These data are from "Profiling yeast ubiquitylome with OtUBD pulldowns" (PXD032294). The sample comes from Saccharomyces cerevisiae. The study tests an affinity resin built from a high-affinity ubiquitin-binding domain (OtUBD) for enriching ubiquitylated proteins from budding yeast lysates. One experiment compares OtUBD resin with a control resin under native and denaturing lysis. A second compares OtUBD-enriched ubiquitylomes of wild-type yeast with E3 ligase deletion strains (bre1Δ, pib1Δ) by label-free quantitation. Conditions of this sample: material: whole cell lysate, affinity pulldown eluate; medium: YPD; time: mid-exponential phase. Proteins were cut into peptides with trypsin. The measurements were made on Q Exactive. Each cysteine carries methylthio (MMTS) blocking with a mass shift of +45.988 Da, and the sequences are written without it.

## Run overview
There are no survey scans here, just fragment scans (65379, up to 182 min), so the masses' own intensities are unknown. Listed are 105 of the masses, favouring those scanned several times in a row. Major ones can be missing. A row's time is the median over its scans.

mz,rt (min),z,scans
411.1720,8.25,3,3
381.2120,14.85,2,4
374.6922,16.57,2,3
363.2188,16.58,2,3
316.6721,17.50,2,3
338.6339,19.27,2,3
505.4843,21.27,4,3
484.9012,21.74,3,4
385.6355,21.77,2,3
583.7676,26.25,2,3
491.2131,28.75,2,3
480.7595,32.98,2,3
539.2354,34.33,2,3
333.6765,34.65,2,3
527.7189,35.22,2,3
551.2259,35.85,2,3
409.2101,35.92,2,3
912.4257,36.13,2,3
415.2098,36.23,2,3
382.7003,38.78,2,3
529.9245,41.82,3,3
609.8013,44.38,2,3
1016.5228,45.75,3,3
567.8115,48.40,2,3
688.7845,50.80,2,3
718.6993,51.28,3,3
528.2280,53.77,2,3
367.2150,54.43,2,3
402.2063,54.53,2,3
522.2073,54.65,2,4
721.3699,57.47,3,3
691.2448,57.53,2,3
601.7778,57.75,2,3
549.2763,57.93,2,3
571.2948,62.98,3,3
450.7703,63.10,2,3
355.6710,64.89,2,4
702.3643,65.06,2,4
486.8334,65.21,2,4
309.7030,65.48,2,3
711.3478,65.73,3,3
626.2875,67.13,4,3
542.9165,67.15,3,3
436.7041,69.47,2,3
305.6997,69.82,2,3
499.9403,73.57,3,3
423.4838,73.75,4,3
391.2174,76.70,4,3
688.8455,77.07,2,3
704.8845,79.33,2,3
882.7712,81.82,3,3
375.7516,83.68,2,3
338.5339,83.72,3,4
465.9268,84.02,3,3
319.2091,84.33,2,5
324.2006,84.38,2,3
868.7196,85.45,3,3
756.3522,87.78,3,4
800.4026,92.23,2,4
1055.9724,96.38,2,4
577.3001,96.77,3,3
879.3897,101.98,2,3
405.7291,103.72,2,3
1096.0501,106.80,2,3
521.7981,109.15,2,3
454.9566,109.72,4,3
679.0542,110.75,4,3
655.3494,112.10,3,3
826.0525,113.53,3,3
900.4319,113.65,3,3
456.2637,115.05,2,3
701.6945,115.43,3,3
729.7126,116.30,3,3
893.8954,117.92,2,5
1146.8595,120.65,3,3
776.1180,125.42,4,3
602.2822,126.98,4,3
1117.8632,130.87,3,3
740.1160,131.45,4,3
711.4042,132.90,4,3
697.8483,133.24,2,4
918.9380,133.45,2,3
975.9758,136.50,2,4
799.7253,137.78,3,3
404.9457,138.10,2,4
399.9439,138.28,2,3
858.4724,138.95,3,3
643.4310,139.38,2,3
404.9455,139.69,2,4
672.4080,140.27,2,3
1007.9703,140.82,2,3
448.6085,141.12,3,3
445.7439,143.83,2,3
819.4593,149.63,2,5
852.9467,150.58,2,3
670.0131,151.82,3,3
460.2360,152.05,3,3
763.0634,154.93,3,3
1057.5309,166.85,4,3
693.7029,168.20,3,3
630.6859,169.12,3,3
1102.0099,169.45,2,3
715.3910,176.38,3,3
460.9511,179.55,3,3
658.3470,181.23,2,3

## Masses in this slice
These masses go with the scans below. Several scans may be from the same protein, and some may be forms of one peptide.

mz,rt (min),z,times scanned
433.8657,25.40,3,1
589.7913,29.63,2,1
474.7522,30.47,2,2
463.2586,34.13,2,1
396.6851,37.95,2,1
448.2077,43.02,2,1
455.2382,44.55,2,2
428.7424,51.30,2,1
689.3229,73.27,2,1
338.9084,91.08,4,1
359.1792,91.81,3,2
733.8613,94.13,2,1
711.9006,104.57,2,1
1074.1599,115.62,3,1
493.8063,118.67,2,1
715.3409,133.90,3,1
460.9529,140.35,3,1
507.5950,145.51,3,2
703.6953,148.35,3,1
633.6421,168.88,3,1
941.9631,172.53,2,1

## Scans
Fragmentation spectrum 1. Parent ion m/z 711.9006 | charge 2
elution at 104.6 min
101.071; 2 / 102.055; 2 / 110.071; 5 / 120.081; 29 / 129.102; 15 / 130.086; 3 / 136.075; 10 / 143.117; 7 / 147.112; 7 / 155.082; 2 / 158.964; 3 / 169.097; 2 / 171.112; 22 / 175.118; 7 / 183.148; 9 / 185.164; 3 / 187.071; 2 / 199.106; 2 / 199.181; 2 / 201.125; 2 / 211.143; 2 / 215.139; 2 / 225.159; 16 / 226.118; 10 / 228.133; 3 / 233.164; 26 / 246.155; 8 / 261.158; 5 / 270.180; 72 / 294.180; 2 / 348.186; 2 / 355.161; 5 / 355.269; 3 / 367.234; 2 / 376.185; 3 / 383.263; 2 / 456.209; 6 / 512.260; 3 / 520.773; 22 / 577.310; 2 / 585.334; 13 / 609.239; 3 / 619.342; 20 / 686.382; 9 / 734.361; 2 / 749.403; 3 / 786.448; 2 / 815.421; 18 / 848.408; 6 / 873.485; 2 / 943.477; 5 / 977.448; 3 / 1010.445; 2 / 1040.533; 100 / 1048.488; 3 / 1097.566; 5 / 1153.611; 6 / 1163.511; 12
Matched peaks: 101.071 (immonium Q); 102.055 (immonium E); 143.117 (a2); 171.112 (b2); 175.118 (y1); 183.148 (int(IP-CO)); 199.106 (int(TP)); 211.143 (int(IP)); 226.118 (int(PQ)); 246.155 (y2); 270.180 (b3); 355.161 (int(PQE)); 355.269 (a4); 383.263 (b4); 456.209 (int(PQET)); 512.260 (y9-NH3^2); 520.773 (y9^2); 577.310 (y10^2); 585.334 (y5); 686.382 (y6); 815.421 (y7); 943.477 (y8); 1040.533 (y9); 1153.611 (y10)
Ranked matches:
1. GLVIPQETPIEAR [firm, 99%]
Protein: Putative ATP-dependent RNA helicase YLR419W (YLR419W, Q06698)
Another precursor seems to contribute: FLDAENDPEVFK [z=2] - 147.112 (y1); 261.158 (b2); 294.180 (y2); 376.185 (b3); 619.342 (y5); 848.408 (y7); 977.448 (y8); 1048.488 (y9); 1163.511 (y10)

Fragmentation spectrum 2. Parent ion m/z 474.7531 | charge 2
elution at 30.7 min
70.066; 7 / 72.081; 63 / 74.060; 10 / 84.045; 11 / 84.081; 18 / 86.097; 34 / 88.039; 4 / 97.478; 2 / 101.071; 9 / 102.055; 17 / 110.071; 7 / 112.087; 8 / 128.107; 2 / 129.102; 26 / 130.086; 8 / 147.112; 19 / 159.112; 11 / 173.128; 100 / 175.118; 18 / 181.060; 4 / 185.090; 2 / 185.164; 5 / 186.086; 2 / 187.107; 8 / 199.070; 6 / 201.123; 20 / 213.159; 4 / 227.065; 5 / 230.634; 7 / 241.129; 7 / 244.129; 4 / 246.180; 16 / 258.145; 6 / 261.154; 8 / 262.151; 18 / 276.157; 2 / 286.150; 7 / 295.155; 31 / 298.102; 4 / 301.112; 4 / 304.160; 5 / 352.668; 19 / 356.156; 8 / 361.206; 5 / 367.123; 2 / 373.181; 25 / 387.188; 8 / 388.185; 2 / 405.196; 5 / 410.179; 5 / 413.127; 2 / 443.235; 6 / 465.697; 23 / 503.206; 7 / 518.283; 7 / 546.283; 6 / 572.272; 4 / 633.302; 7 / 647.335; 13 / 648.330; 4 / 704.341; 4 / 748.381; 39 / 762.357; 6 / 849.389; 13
Matched peaks: 72.081 (immonium V); 74.060 (a1); 84.081 (immonium K-NH3); 88.039 (immonium D); 129.102 (y1-H2O); 130.086 (y1-NH3); 147.112 (y1); 173.128 (a2); 201.123 (b2); 246.180 (y2); 301.112 (int(NAD)); 361.206 (y3); 546.283 (y5); 647.335 (y6); 748.381 (y7)
Ranked matches:
1. TVTTNADVK [firm, 99%]
Protein: YAP1-binding protein 1 (YBP1, P38315)

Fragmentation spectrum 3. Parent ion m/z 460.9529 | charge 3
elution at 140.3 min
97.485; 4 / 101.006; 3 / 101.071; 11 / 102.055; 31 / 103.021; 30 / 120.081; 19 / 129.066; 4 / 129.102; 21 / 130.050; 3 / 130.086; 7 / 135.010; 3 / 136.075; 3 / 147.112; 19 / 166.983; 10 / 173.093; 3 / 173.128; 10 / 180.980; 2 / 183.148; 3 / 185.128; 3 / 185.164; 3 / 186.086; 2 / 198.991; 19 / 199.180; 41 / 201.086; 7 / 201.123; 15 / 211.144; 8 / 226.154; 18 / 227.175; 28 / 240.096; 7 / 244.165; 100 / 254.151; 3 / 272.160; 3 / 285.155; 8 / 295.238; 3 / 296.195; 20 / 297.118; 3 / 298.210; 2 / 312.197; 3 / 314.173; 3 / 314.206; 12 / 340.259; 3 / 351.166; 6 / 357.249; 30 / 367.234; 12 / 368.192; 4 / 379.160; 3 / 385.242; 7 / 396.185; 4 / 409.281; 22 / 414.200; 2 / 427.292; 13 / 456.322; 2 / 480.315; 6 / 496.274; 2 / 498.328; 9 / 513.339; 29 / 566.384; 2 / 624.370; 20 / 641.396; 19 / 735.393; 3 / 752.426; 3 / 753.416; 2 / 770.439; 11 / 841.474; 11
Matched peaks: 101.071 (immonium Q); 102.055 (immonium E); 129.102 (y1-H2O); 130.086 (y1-NH3); 147.112 (y1); 173.093 (int(AE-CO)); 173.128 (int(LS-CO)); 183.148 (int(LP-CO)); 185.128 (int(LA)); 186.086 (int(QG)); 199.180 (a2); 201.086 (int(AE)); 201.123 (int(LS)); 211.144 (int(LP)); 226.154 (y2-H2O); 227.175 (b2); 244.165 (y2); 254.151 (int(SLA-H2O)); 272.160 (int(SLA)); 285.155 (int(QGV)); 296.195 (int(LLS-H2O)); 314.173 (int(LAE)); 314.206 (int(LLS)); 340.259 (b3); 357.249 (y3); 367.234 (int(GVLP)); 385.242 (int(LSLA)); 409.281 (b4-H2O); 414.200 (int(EQGV)); 427.292 (b4); 513.339 (y5); 624.370 (y6-NH3); 641.396 (y6); 752.426 (y7-H2O); 753.416 (y7-NH3); 770.439 (y7); 841.474 (y8)
Ranked matches:
1. LLLSLAEQGVLPK [firm, 99%]
Protein: Valine/tyrosine/tryptophan amino-acid permease 1 (TAT1, P38085)

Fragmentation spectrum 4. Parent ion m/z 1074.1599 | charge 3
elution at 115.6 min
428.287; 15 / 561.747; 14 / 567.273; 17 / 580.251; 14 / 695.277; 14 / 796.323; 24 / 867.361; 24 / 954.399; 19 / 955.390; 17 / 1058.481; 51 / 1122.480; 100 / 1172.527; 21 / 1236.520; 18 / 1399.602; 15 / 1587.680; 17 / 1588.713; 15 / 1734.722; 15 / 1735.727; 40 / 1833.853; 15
Matched peaks: 561.747 (y11^2); 567.273 (b5-H2O); 580.251 (y5); 695.277 (y6); 796.323 (y7); 867.361 (y8); 954.399 (y9); 1058.481 (y11-CH4SO); 1122.480 (y11); 1172.527 (y12-CH4SO); 1236.520 (y12); 1399.602 (y13); 1587.680 (y15)
Ranked matches:
1. QLLDDEKIFSQTTNSTYNPASATDNM[+15.9949]SGR [good, 90%]
Protein: Nucleoporin NUP192 (NUP192, P47054)

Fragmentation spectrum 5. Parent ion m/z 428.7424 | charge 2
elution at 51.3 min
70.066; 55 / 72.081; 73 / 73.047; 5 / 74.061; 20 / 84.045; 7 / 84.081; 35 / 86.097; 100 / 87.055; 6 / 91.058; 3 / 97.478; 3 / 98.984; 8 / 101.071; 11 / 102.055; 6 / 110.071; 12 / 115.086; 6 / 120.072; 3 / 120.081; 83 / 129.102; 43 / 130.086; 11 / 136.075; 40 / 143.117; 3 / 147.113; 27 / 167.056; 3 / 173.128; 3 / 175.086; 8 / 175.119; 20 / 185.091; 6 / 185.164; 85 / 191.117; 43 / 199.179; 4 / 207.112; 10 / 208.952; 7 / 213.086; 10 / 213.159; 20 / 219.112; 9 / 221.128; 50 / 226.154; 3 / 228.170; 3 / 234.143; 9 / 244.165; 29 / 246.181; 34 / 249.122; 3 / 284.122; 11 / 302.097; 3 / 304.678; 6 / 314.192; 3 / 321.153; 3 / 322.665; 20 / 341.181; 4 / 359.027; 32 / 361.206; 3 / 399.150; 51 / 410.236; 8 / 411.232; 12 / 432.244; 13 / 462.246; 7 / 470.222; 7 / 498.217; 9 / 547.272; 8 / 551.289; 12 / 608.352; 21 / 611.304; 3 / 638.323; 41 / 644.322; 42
Matched peaks: 70.066 (immonium P); 72.081 (immonium V); 84.081 (immonium K-NH3); 86.097 (immonium L/I); 129.102 (y1-H2O); 130.086 (y1-NH3); 147.113 (y1); 185.164 (a2); 213.159 (b2); 228.170 (y2-H2O); 246.181 (y2); 284.122 (int(PDA)); 302.097 (int(DAD)); 322.665 (y6^2); 361.206 (y3); 399.150 (int(PDAD)); 432.244 (y4); 498.217 (int(PDADV)); 547.272 (y5); 611.304 (b6); 644.322 (y6)
Ranked matches:
1. VLPDADVK [firm, 99%]
Protein: Nucleoporin NUP192 (NUP192, P47054)

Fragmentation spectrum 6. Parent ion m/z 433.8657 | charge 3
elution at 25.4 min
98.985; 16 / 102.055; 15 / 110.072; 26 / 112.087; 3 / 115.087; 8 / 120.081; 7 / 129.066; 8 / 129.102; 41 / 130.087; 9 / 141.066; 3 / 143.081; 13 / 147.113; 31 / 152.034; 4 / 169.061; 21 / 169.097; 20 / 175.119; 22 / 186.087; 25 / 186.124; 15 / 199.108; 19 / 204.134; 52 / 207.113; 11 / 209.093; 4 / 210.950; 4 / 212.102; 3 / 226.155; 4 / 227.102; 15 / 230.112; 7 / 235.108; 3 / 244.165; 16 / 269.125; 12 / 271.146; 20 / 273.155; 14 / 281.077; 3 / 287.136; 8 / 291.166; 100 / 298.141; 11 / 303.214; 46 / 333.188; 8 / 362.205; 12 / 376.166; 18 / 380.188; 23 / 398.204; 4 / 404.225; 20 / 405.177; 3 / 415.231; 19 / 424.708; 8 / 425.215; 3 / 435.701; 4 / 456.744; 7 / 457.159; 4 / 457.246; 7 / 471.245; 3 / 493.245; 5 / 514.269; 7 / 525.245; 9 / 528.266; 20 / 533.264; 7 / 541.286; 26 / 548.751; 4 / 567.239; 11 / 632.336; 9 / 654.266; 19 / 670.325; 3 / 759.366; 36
Matched peaks: 102.055 (immonium E); 112.087 (immonium R-NH3); 169.061 (b2-NH3); 175.119 (y1); 186.087 (b2); 287.136 (a3); 303.214 (y2); 380.188 (y6^2); 435.701 (y7-H2O^2); 457.159 (int(PEDD)); 533.264 (y4); 548.751 (y9-H2O^2); 759.366 (y6)
Ranked matches:
1. GQEPEPEDDKR [firm, 99%]
Protein: Putative ATP-dependent RNA helicase YLR419W (YLR419W, Q06698)

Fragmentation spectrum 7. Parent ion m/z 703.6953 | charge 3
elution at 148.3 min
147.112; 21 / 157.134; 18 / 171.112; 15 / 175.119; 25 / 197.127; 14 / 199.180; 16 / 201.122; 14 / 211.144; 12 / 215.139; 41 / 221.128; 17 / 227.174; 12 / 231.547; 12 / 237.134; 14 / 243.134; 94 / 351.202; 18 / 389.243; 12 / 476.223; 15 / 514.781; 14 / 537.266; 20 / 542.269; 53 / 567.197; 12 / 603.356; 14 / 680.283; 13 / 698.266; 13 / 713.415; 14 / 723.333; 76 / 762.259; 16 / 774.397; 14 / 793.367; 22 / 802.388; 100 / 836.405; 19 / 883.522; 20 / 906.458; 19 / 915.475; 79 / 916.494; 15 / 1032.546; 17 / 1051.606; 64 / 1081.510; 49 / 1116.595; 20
Matched peaks: 147.112 (y1); 171.112 (int(LG)); 197.127 (int(TL-H2O)); 199.180 (int(IL-CO)); 201.122 (int(VT)); 215.139 (int(TL)); 227.174 (int(IL)); 237.134 (b2); 351.202 (y3); 514.781 (b9^2); 537.266 (y5); 542.269 (b5); 723.333 (y7); 774.397 (a7); 802.388 (b7); 836.405 (y8); 915.475 (b8); 1081.510 (y11)
Ranked matches:
1. HVTFGPYILGSTLGEGEFGK [firm, 99%]
Protein: Fatty acyl-CoA synthetase and RNA processing-associated kinase 1 (FRK1, Q03002)

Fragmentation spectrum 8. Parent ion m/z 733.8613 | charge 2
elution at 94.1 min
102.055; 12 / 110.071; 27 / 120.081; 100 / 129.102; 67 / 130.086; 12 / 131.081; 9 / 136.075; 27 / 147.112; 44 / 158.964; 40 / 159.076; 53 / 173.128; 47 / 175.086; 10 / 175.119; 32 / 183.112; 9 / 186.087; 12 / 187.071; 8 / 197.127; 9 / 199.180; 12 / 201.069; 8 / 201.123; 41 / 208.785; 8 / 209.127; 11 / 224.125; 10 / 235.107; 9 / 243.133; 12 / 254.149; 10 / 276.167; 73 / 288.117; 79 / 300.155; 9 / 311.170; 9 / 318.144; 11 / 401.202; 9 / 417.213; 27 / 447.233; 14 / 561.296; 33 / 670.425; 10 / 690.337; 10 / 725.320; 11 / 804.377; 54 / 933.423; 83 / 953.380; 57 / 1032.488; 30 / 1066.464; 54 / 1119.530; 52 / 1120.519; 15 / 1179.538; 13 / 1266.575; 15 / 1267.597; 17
Matched peaks: 102.055 (immonium E); 120.081 (immonium F); 159.076 (int(EG-CO)); 173.128 (a2); 175.119 (y1); 183.112 (b2-H2O); 187.071 (int(EG)); 201.123 (b2); 235.107 (int(FS)); 276.167 (y2); 300.155 (int(EGL)); 417.213 (b4-H2O); 561.296 (y5); 690.337 (y6); 804.377 (y7); 933.423 (y8); 1032.488 (y9); 1119.530 (y10); 1266.575 (y11)
Ranked matches:
1. VTFSVENEGLDTR [firm, 99%]
Protein: G protein-coupled receptor GPR1 (GPR1, Q12361)

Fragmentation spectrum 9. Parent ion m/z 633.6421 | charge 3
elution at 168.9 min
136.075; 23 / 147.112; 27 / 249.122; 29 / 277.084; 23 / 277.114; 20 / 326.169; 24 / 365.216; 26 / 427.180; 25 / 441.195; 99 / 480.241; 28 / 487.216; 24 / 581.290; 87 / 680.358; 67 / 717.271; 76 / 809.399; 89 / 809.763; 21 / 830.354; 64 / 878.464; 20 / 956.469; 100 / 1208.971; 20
Matched peaks: 147.112 (y1); 277.084 (b2); 326.169 (int(PID)); 365.216 (y3); 441.195 (int(PIDD)); 480.241 (y4); 487.216 (b4); 581.290 (y5); 680.358 (y6); 717.271 (b6); 809.399 (y7); 830.354 (b7); 956.469 (y8)
Ranked matches:
1. M[+15.9949]EPIDDILFEVTDAFK [tentative, 50%]
2. M[+15.9949]EPIDDLLFEVTDAFK [tentative, 50%]
Mass alone cannot separate the I and L versions.
Protein: YAP1-binding protein 1 (YBP1, P38315)

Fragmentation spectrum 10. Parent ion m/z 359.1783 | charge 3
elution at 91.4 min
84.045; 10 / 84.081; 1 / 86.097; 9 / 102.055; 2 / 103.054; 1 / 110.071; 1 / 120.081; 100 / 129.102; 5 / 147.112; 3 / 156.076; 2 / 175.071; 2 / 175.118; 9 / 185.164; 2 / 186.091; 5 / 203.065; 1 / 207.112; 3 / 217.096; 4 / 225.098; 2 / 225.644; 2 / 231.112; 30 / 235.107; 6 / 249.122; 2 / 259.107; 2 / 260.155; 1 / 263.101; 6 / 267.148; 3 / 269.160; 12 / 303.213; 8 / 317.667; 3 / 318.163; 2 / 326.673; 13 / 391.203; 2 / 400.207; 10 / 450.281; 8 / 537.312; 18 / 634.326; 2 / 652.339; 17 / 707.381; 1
Matched peaks: 84.045 (immonium E-H2O); 84.081 (immonium K-NH3); 102.055 (a1); 120.081 (immonium F); 175.071 (int(DS-CO)); 175.118 (y1); 203.065 (int(DS)); 207.112 (int(SF-CO)); 217.096 (int(SF-H2O)); 225.644 (y3^2); 235.107 (int(SF)); 249.122 (a2); 259.107 (b2-H2O); 260.155 (y4-H2O^2); 263.101 (int(FD)); 269.160 (y4^2); 303.213 (y2); 317.667 (y5-H2O^2); 318.163 (y5-NH3^2); 326.673 (y5^2); 391.203 (y6-H2O^2); 400.207 (y6^2); 450.281 (y3); 537.312 (y4); 634.326 (y5-H2O); 652.339 (y5)
Ranked matches:
1. EFFDSFKR [firm, 99%]
Protein: Valine/tyrosine/tryptophan amino-acid permease 1 (TAT1, P38085)

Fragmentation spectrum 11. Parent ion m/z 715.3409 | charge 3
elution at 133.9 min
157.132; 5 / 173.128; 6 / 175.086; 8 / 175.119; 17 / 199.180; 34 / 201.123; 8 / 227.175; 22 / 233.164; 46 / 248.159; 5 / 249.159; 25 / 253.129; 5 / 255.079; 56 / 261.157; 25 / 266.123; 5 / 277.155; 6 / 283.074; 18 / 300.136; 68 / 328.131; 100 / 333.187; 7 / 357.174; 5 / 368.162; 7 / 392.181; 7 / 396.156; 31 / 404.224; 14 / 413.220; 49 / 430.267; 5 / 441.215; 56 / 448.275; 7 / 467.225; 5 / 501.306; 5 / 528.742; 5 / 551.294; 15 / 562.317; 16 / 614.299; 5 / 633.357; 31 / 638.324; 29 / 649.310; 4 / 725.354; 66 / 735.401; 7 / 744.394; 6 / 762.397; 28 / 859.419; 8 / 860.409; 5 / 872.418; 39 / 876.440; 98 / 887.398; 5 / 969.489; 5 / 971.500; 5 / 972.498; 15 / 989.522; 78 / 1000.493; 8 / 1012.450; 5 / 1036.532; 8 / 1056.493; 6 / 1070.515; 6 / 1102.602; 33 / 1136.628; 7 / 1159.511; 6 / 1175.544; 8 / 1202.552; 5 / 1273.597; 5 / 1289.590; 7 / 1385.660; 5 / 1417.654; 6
Matched peaks: 175.119 (y1); 233.164 (a2); 261.157 (b2); 333.187 (y3); 404.224 (y4); 467.225 (int(TVEH)); 528.742 (y9-H2O^2); 551.294 (y5); 638.324 (y6); 725.354 (y7); 872.418 (y8); 969.489 (b8); 1056.493 (y9-H2O); 1070.515 (b9); 1175.544 (y10); 1289.590 (y11); 1417.654 (y12)
Ranked matches:
1. IFTVEHQNTW[+15.9949]FSSFATGR [good, 90%]
Protein: UPF0674 endoplasmic reticulum membrane protein YNR021W (YNR021W, P53723)

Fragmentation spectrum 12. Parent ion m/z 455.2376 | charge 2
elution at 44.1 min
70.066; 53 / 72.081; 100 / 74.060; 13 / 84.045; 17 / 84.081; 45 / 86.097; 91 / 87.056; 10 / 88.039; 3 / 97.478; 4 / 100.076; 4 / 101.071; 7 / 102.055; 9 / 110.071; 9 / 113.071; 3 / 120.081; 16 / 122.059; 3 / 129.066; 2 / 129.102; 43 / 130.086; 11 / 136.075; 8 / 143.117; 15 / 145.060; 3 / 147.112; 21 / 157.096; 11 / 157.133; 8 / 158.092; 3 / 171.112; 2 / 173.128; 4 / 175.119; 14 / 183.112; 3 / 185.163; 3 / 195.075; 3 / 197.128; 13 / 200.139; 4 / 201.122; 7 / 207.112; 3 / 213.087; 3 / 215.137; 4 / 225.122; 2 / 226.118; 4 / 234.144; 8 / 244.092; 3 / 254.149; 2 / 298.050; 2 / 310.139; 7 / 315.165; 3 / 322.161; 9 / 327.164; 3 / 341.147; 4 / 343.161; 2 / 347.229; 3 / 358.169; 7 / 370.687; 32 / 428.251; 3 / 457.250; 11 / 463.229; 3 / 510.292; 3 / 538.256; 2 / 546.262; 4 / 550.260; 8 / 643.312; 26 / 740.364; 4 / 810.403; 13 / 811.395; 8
Matched peaks: 72.081 (immonium V); 84.045 (immonium E-H2O); 84.081 (immonium K-NH3); 86.097 (immonium L/I); 87.056 (immonium N); 102.055 (immonium E); 129.102 (a2); 130.086 (y1-NH3); 136.075 (immonium Y); 147.112 (y1); 157.096 (b2); 173.128 (int(LS-CO)); 183.112 (int(LS-H2O)); 201.122 (int(LS)); 234.144 (y2); 244.092 (int(NE)); 347.229 (y3); 510.292 (y4); 810.403 (y7)
Ranked matches:
1. VGNEYLSK [firm, 99%]
Protein: Inhibitory regulator protein BUD2/CLA2 (BUD2, P33314)

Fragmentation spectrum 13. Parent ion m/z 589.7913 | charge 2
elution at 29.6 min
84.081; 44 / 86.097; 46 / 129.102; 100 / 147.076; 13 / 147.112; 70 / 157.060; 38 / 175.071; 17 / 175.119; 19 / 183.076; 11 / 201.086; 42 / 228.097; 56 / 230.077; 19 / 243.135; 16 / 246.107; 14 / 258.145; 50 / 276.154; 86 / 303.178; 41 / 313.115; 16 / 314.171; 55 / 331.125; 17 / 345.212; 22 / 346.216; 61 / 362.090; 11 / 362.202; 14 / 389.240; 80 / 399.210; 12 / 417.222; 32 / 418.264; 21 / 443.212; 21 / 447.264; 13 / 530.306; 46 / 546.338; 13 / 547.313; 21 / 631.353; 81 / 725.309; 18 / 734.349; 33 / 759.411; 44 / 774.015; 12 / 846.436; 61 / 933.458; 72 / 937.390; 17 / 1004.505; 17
Matched peaks: 86.097 (immonium L/I); 147.076 (a2); 157.060 (b2-H2O); 175.071 (b2); 175.119 (y1); 228.097 (b3-H2O); 246.107 (b3); 303.178 (y2); 399.210 (y3-H2O); 417.222 (y3); 530.306 (y4); 631.353 (y5); 759.411 (y6); 846.436 (y7); 933.458 (y8); 1004.505 (y9)
Ranked matches:
1. SSASSQTLNQR [firm, 99%]
Protein: Fatty acyl-CoA synthetase and RNA processing-associated kinase 1 (FRK1, Q03002)

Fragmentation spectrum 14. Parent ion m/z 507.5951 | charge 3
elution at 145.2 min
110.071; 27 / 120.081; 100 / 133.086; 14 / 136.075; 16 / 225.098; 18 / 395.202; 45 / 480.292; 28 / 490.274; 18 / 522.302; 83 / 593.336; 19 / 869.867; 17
Matched peaks: 120.081 (immonium F); 136.075 (immonium Y); 395.202 (b6^2); 490.274 (y4)
Ranked matches:
1. NRLNQYQGGFAPR [speculative, 30%]
Protein: Mitochondrial DnaJ homolog 2 (MDJ2, P42834), if the peptide is right

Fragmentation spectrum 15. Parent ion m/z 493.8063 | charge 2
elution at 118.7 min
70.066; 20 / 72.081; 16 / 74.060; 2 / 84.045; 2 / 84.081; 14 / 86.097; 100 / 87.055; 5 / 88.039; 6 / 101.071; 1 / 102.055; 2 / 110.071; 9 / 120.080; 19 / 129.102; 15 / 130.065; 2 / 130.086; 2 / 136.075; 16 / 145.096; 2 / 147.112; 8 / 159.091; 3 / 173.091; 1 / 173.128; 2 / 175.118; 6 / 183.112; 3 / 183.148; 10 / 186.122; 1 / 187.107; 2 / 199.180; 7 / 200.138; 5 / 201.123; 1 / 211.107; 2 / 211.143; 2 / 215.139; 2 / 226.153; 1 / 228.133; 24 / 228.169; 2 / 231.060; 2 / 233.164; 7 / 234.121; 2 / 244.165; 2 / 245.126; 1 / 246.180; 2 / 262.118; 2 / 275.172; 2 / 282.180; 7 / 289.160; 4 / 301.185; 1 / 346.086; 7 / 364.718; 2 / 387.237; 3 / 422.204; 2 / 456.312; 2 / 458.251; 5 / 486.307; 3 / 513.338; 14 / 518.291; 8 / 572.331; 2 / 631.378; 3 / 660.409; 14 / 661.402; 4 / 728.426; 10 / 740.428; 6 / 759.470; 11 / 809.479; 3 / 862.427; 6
Matched peaks: 70.066 (immonium P); 72.081 (immonium V); 84.081 (immonium K-NH3); 86.097 (immonium L/I); 87.055 (immonium N); 120.080 (immonium F); 129.102 (y1-H2O); 130.086 (y1-NH3); 147.112 (y1); 183.148 (int(PI-CO)); 200.138 (a2); 211.107 (b2-NH3); 211.143 (int(PI)); 228.133 (b2); 228.169 (y2-H2O); 246.180 (y2); 456.312 (y4); 513.338 (y5); 660.409 (y6); 759.470 (y7)
Ranked matches:
1. LNVFGPIVK [firm, 99%]
Protein: Inhibitory regulator protein BUD2/CLA2 (BUD2, P33314)

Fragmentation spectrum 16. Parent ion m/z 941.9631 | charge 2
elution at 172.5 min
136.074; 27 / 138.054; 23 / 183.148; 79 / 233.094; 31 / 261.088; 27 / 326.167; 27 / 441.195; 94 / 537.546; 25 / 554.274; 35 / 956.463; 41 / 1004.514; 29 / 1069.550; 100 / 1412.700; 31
Matched peaks: 233.094 (a2); 261.088 (b2); 441.195 (int(PIDD)); 956.463 (y8); 1069.550 (y9); 1412.700 (y12)
Ranked matches:
1. MEPIDDILFEVTDAFK [tentative, 45%]
2. MEPIDDLLFEVTDAFK [tentative, 45%]
Mass alone cannot separate the I and L versions.
Protein: YAP1-binding protein 1 (YBP1, P38315)

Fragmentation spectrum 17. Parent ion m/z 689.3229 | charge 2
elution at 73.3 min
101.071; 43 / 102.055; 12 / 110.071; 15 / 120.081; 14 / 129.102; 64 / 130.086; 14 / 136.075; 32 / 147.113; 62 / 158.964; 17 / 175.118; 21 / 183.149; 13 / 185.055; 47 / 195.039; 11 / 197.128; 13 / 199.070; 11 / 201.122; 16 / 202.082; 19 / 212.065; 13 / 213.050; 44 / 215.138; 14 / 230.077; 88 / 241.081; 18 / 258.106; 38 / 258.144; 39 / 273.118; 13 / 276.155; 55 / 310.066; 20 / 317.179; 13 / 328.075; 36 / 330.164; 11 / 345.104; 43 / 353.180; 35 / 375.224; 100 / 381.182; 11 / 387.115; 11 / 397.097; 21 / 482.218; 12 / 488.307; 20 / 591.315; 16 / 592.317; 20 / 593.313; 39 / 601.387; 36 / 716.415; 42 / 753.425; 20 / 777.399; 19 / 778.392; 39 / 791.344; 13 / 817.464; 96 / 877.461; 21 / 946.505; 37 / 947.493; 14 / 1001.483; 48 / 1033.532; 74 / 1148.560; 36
Matched peaks: 102.055 (immonium E); 129.102 (y1-H2O); 130.086 (y1-NH3); 147.113 (y1); 202.082 (a2); 212.065 (b2-H2O); 213.050 (b2-NH3); 230.077 (b2); 258.144 (y2-H2O); 276.155 (y2); 328.075 (b3-NH3); 330.164 (int(TDL)); 345.104 (b3); 375.224 (y3); 488.307 (y4); 601.387 (y5); 716.415 (y6); 817.464 (y7); 946.505 (y8); 1033.532 (y9); 1148.560 (y10)
Ranked matches:
1. DNDSETDLIVEK [firm, 99%]
Protein: YAP1-binding protein 1 (YBP1, P38315)

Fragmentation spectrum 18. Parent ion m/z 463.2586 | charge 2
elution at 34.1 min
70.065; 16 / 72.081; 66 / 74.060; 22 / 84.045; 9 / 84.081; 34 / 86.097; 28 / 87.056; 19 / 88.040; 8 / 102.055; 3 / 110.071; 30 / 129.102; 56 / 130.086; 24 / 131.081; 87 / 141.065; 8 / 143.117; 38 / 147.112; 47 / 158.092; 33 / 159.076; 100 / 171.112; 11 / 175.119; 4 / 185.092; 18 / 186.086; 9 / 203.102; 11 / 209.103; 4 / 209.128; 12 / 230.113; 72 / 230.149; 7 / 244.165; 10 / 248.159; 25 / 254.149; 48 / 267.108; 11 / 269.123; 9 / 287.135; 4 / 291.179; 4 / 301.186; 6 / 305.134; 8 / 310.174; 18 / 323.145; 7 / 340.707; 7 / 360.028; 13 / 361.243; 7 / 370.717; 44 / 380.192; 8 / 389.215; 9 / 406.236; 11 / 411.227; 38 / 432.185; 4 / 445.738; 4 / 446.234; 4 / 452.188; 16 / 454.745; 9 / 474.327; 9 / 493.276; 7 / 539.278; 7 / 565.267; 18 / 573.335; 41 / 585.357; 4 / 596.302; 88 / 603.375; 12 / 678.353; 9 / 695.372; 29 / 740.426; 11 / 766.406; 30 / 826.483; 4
Matched peaks: 74.060 (immonium T); 84.045 (immonium E-H2O); 84.081 (immonium K-NH3); 86.097 (immonium L/I); 87.056 (a1); 102.055 (immonium E); 110.071 (immonium H); 129.102 (y1-H2O); 130.086 (y1-NH3); 147.112 (y1); 158.092 (a2); 186.086 (b2); 230.149 (y2-H2O); 248.159 (y2); 305.134 (b3-H2O); 323.145 (b3); 361.243 (y3); 370.717 (y6^2); 380.192 (int(HEI)); 406.236 (y7^2); 452.188 (b4); 454.745 (parent-NH3^2); 474.327 (y4); 493.276 (int(HEIL)); 565.267 (b5); 585.357 (y5-H2O); 603.375 (y5); 678.353 (b6); 740.426 (y6)
Ranked matches:
1. NAHEILTK [firm, 99%]
Protein: UPF0674 endoplasmic reticulum membrane protein YNR021W (YNR021W, P53723)
Another precursor seems to contribute: SAAVGGATYK [z=2] - 159.076 (b2); 230.113 (b3); 310.174 (y2); 539.278 (y5); 596.302 (y6); 695.372 (y7); 766.406 (y8)

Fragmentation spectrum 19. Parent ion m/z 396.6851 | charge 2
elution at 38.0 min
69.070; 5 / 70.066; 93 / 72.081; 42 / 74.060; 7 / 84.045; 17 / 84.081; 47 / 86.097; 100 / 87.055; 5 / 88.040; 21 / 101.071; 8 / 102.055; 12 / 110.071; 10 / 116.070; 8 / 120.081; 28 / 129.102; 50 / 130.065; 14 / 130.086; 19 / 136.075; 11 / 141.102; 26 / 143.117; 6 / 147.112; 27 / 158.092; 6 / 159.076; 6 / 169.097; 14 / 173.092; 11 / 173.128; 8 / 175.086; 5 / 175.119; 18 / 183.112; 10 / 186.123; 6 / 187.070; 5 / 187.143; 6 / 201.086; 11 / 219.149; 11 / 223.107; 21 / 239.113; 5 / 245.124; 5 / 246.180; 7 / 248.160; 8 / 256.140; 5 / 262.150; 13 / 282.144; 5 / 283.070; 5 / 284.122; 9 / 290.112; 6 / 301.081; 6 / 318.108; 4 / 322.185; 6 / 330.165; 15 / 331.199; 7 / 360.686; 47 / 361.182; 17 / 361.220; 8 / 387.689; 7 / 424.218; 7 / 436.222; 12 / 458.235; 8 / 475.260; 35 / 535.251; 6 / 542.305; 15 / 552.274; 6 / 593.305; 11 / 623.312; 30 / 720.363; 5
Matched peaks: -
Ranked matches: unknown

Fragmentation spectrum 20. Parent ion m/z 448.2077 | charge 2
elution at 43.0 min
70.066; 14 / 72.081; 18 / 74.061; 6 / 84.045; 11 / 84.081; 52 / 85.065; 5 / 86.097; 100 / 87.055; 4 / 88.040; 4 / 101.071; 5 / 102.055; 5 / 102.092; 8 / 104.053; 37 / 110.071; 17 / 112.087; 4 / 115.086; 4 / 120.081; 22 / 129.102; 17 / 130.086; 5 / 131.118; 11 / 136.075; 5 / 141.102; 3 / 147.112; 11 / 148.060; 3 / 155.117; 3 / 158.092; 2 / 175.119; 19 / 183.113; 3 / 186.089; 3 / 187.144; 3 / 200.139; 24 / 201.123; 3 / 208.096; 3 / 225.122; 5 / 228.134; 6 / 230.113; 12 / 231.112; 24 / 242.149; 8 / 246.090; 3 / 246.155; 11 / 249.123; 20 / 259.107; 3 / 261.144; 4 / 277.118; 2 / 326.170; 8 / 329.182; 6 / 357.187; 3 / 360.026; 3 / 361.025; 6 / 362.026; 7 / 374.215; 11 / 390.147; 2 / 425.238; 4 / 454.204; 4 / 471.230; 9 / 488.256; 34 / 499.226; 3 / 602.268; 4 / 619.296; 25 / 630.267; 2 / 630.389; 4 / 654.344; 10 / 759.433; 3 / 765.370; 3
Matched peaks: 84.045 (immonium E-H2O); 87.055 (immonium N); 101.071 (immonium Q); 102.055 (a1); 104.053 (immonium M); 112.087 (immonium R-NH3); 120.081 (immonium F); 158.092 (y1-NH3); 175.119 (y1); 246.155 (y2); 249.123 (a2); 259.107 (b2-H2O); 277.118 (b2); 357.187 (y3-NH3); 374.215 (y3); 390.147 (b3-H2O); 471.230 (y4-NH3); 488.256 (y4); 602.268 (y5-NH3); 619.296 (y5)
Ranked matches:
1. EFMNQAR [firm, 99%]
Protein: UPF0674 endoplasmic reticulum membrane protein YNR021W (YNR021W, P53723)

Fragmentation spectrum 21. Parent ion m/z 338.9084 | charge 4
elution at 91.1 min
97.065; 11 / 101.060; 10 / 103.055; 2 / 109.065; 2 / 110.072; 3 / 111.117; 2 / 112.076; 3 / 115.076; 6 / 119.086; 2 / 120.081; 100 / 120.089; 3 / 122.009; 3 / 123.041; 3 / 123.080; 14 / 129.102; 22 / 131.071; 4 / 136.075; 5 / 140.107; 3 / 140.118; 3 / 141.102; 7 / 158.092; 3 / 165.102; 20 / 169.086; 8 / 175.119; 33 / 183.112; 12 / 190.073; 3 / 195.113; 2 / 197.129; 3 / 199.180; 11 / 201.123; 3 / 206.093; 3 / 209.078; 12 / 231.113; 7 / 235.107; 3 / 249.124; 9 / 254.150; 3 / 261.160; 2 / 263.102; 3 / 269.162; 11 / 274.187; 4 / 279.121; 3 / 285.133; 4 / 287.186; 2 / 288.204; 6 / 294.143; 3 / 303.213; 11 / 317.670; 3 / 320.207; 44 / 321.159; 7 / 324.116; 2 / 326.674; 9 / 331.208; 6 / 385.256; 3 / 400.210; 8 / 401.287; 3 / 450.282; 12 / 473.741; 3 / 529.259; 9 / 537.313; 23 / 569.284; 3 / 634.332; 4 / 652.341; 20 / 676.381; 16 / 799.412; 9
Against scan 10, this peptide measures about 277.09 Da heavier. The peaks in common include scan 10's y1, y2, y3, y4, y4^2, y5, y5^2 and y6^2.
Matched peaks: 120.081 (immonium F); 122.009 (a1); 158.092 (y1-NH3); 175.119 (y1); 235.107 (int(SF)); 263.102 (int(FD)); 269.162 (y4^2); 303.213 (y2); 317.670 (y5-H2O^2); 326.674 (y5^2); 400.210 (y6^2); 450.282 (y3); 473.741 (y7^2); 529.259 (y8-H2O^2); 537.313 (y4); 634.332 (y5-H2O); 652.341 (y5); 799.412 (y6)
Ranked matches:
1. CKEFFDSFKR [firm, 99%]
Protein: Valine/tyrosine/tryptophan amino-acid permease 1 (TAT1, P38085)

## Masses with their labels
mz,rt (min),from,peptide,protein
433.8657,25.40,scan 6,GQEPEPEDDKR,YLR419W
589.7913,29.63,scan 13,SSASSQTLNQR,FRK1
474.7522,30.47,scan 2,TVTTNADVK,YBP1
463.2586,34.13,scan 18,NAHEILTK,YNR021W
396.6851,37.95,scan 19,no label,-
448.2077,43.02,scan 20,EFMNQAR,YNR021W
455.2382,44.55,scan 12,VGNEYLSK,BUD2
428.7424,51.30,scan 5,VLPDADVK,NUP192
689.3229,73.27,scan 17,DNDSETDLIVEK,YBP1
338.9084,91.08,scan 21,CKEFFDSFKR,TAT1
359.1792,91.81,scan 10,EFFDSFKR,TAT1
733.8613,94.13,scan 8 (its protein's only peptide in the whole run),VTFSVENEGLDTR,GPR1 (rests on one peptide)
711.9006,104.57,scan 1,GLVIPQETPIEAR,YLR419W
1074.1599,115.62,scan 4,QLLDDEKIFSQTTNSTYNPASATDNM[+15.9949]SGR,NUP192
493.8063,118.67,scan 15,LNVFGPIVK,BUD2
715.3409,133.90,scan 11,IFTVEHQNTW[+15.9949]FSSFATGR,YNR021W
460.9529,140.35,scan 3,LLLSLAEQGVLPK,TAT1
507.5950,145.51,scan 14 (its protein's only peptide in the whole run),NRLNQYQGGFAPR (only a guess),"MDJ2, if the peptide is right (rests on one peptide)"
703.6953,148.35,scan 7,HVTFGPYILGSTLGEGEFGK,FRK1
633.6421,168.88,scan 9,M[+15.9949]EPIDDILFEVTDAFK (I or L uncertain),YBP1
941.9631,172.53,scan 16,MEPIDDILFEVTDAFK (I or L uncertain),YBP1

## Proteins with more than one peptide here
- Scans 1 and 6: 2 peptides of Putative ATP-dependent RNA helicase YLR419W (YLR419W, Q06698). These scans cover residues 32-42 and 124-136 of its 1435 residues.
- Scans 2, 9, 16 and 17: 3 peptides of YAP1-binding protein 1 (YBP1, P38315). These scans cover residues 1-16, 289-297 and 549-560 of its 674 residues.
- Scans 3, 10 and 21: 3 peptides of Valine/tyrosine/tryptophan amino-acid permease 1 (TAT1, P38085). These scans cover residues 63-72 and 399-411 of its 619 residues.
- Scans 4 and 5: 2 peptides of Nucleoporin NUP192 (NUP192, P47054). These scans cover residues 246-253 and 359-387 of its 1683 residues.
- Scans 7 and 13: 2 peptides of Fatty acyl-CoA synthetase and RNA processing-associated kinase 1 (FRK1, Q03002). These scans cover residues 35-54 and 572-582 of its 865 residues.
- Scans 11, 18 and 20: 3 peptides of UPF0674 endoplasmic reticulum membrane protein YNR021W (YNR021W, P53723). These scans cover residues 102-119, 183-190 and 201-207 of its 404 residues.
- Scans 12 and 15: 2 peptides of Inhibitory regulator protein BUD2/CLA2 (BUD2, P33314). These scans cover residues 173-181 and 577-584 of its 1104 residues.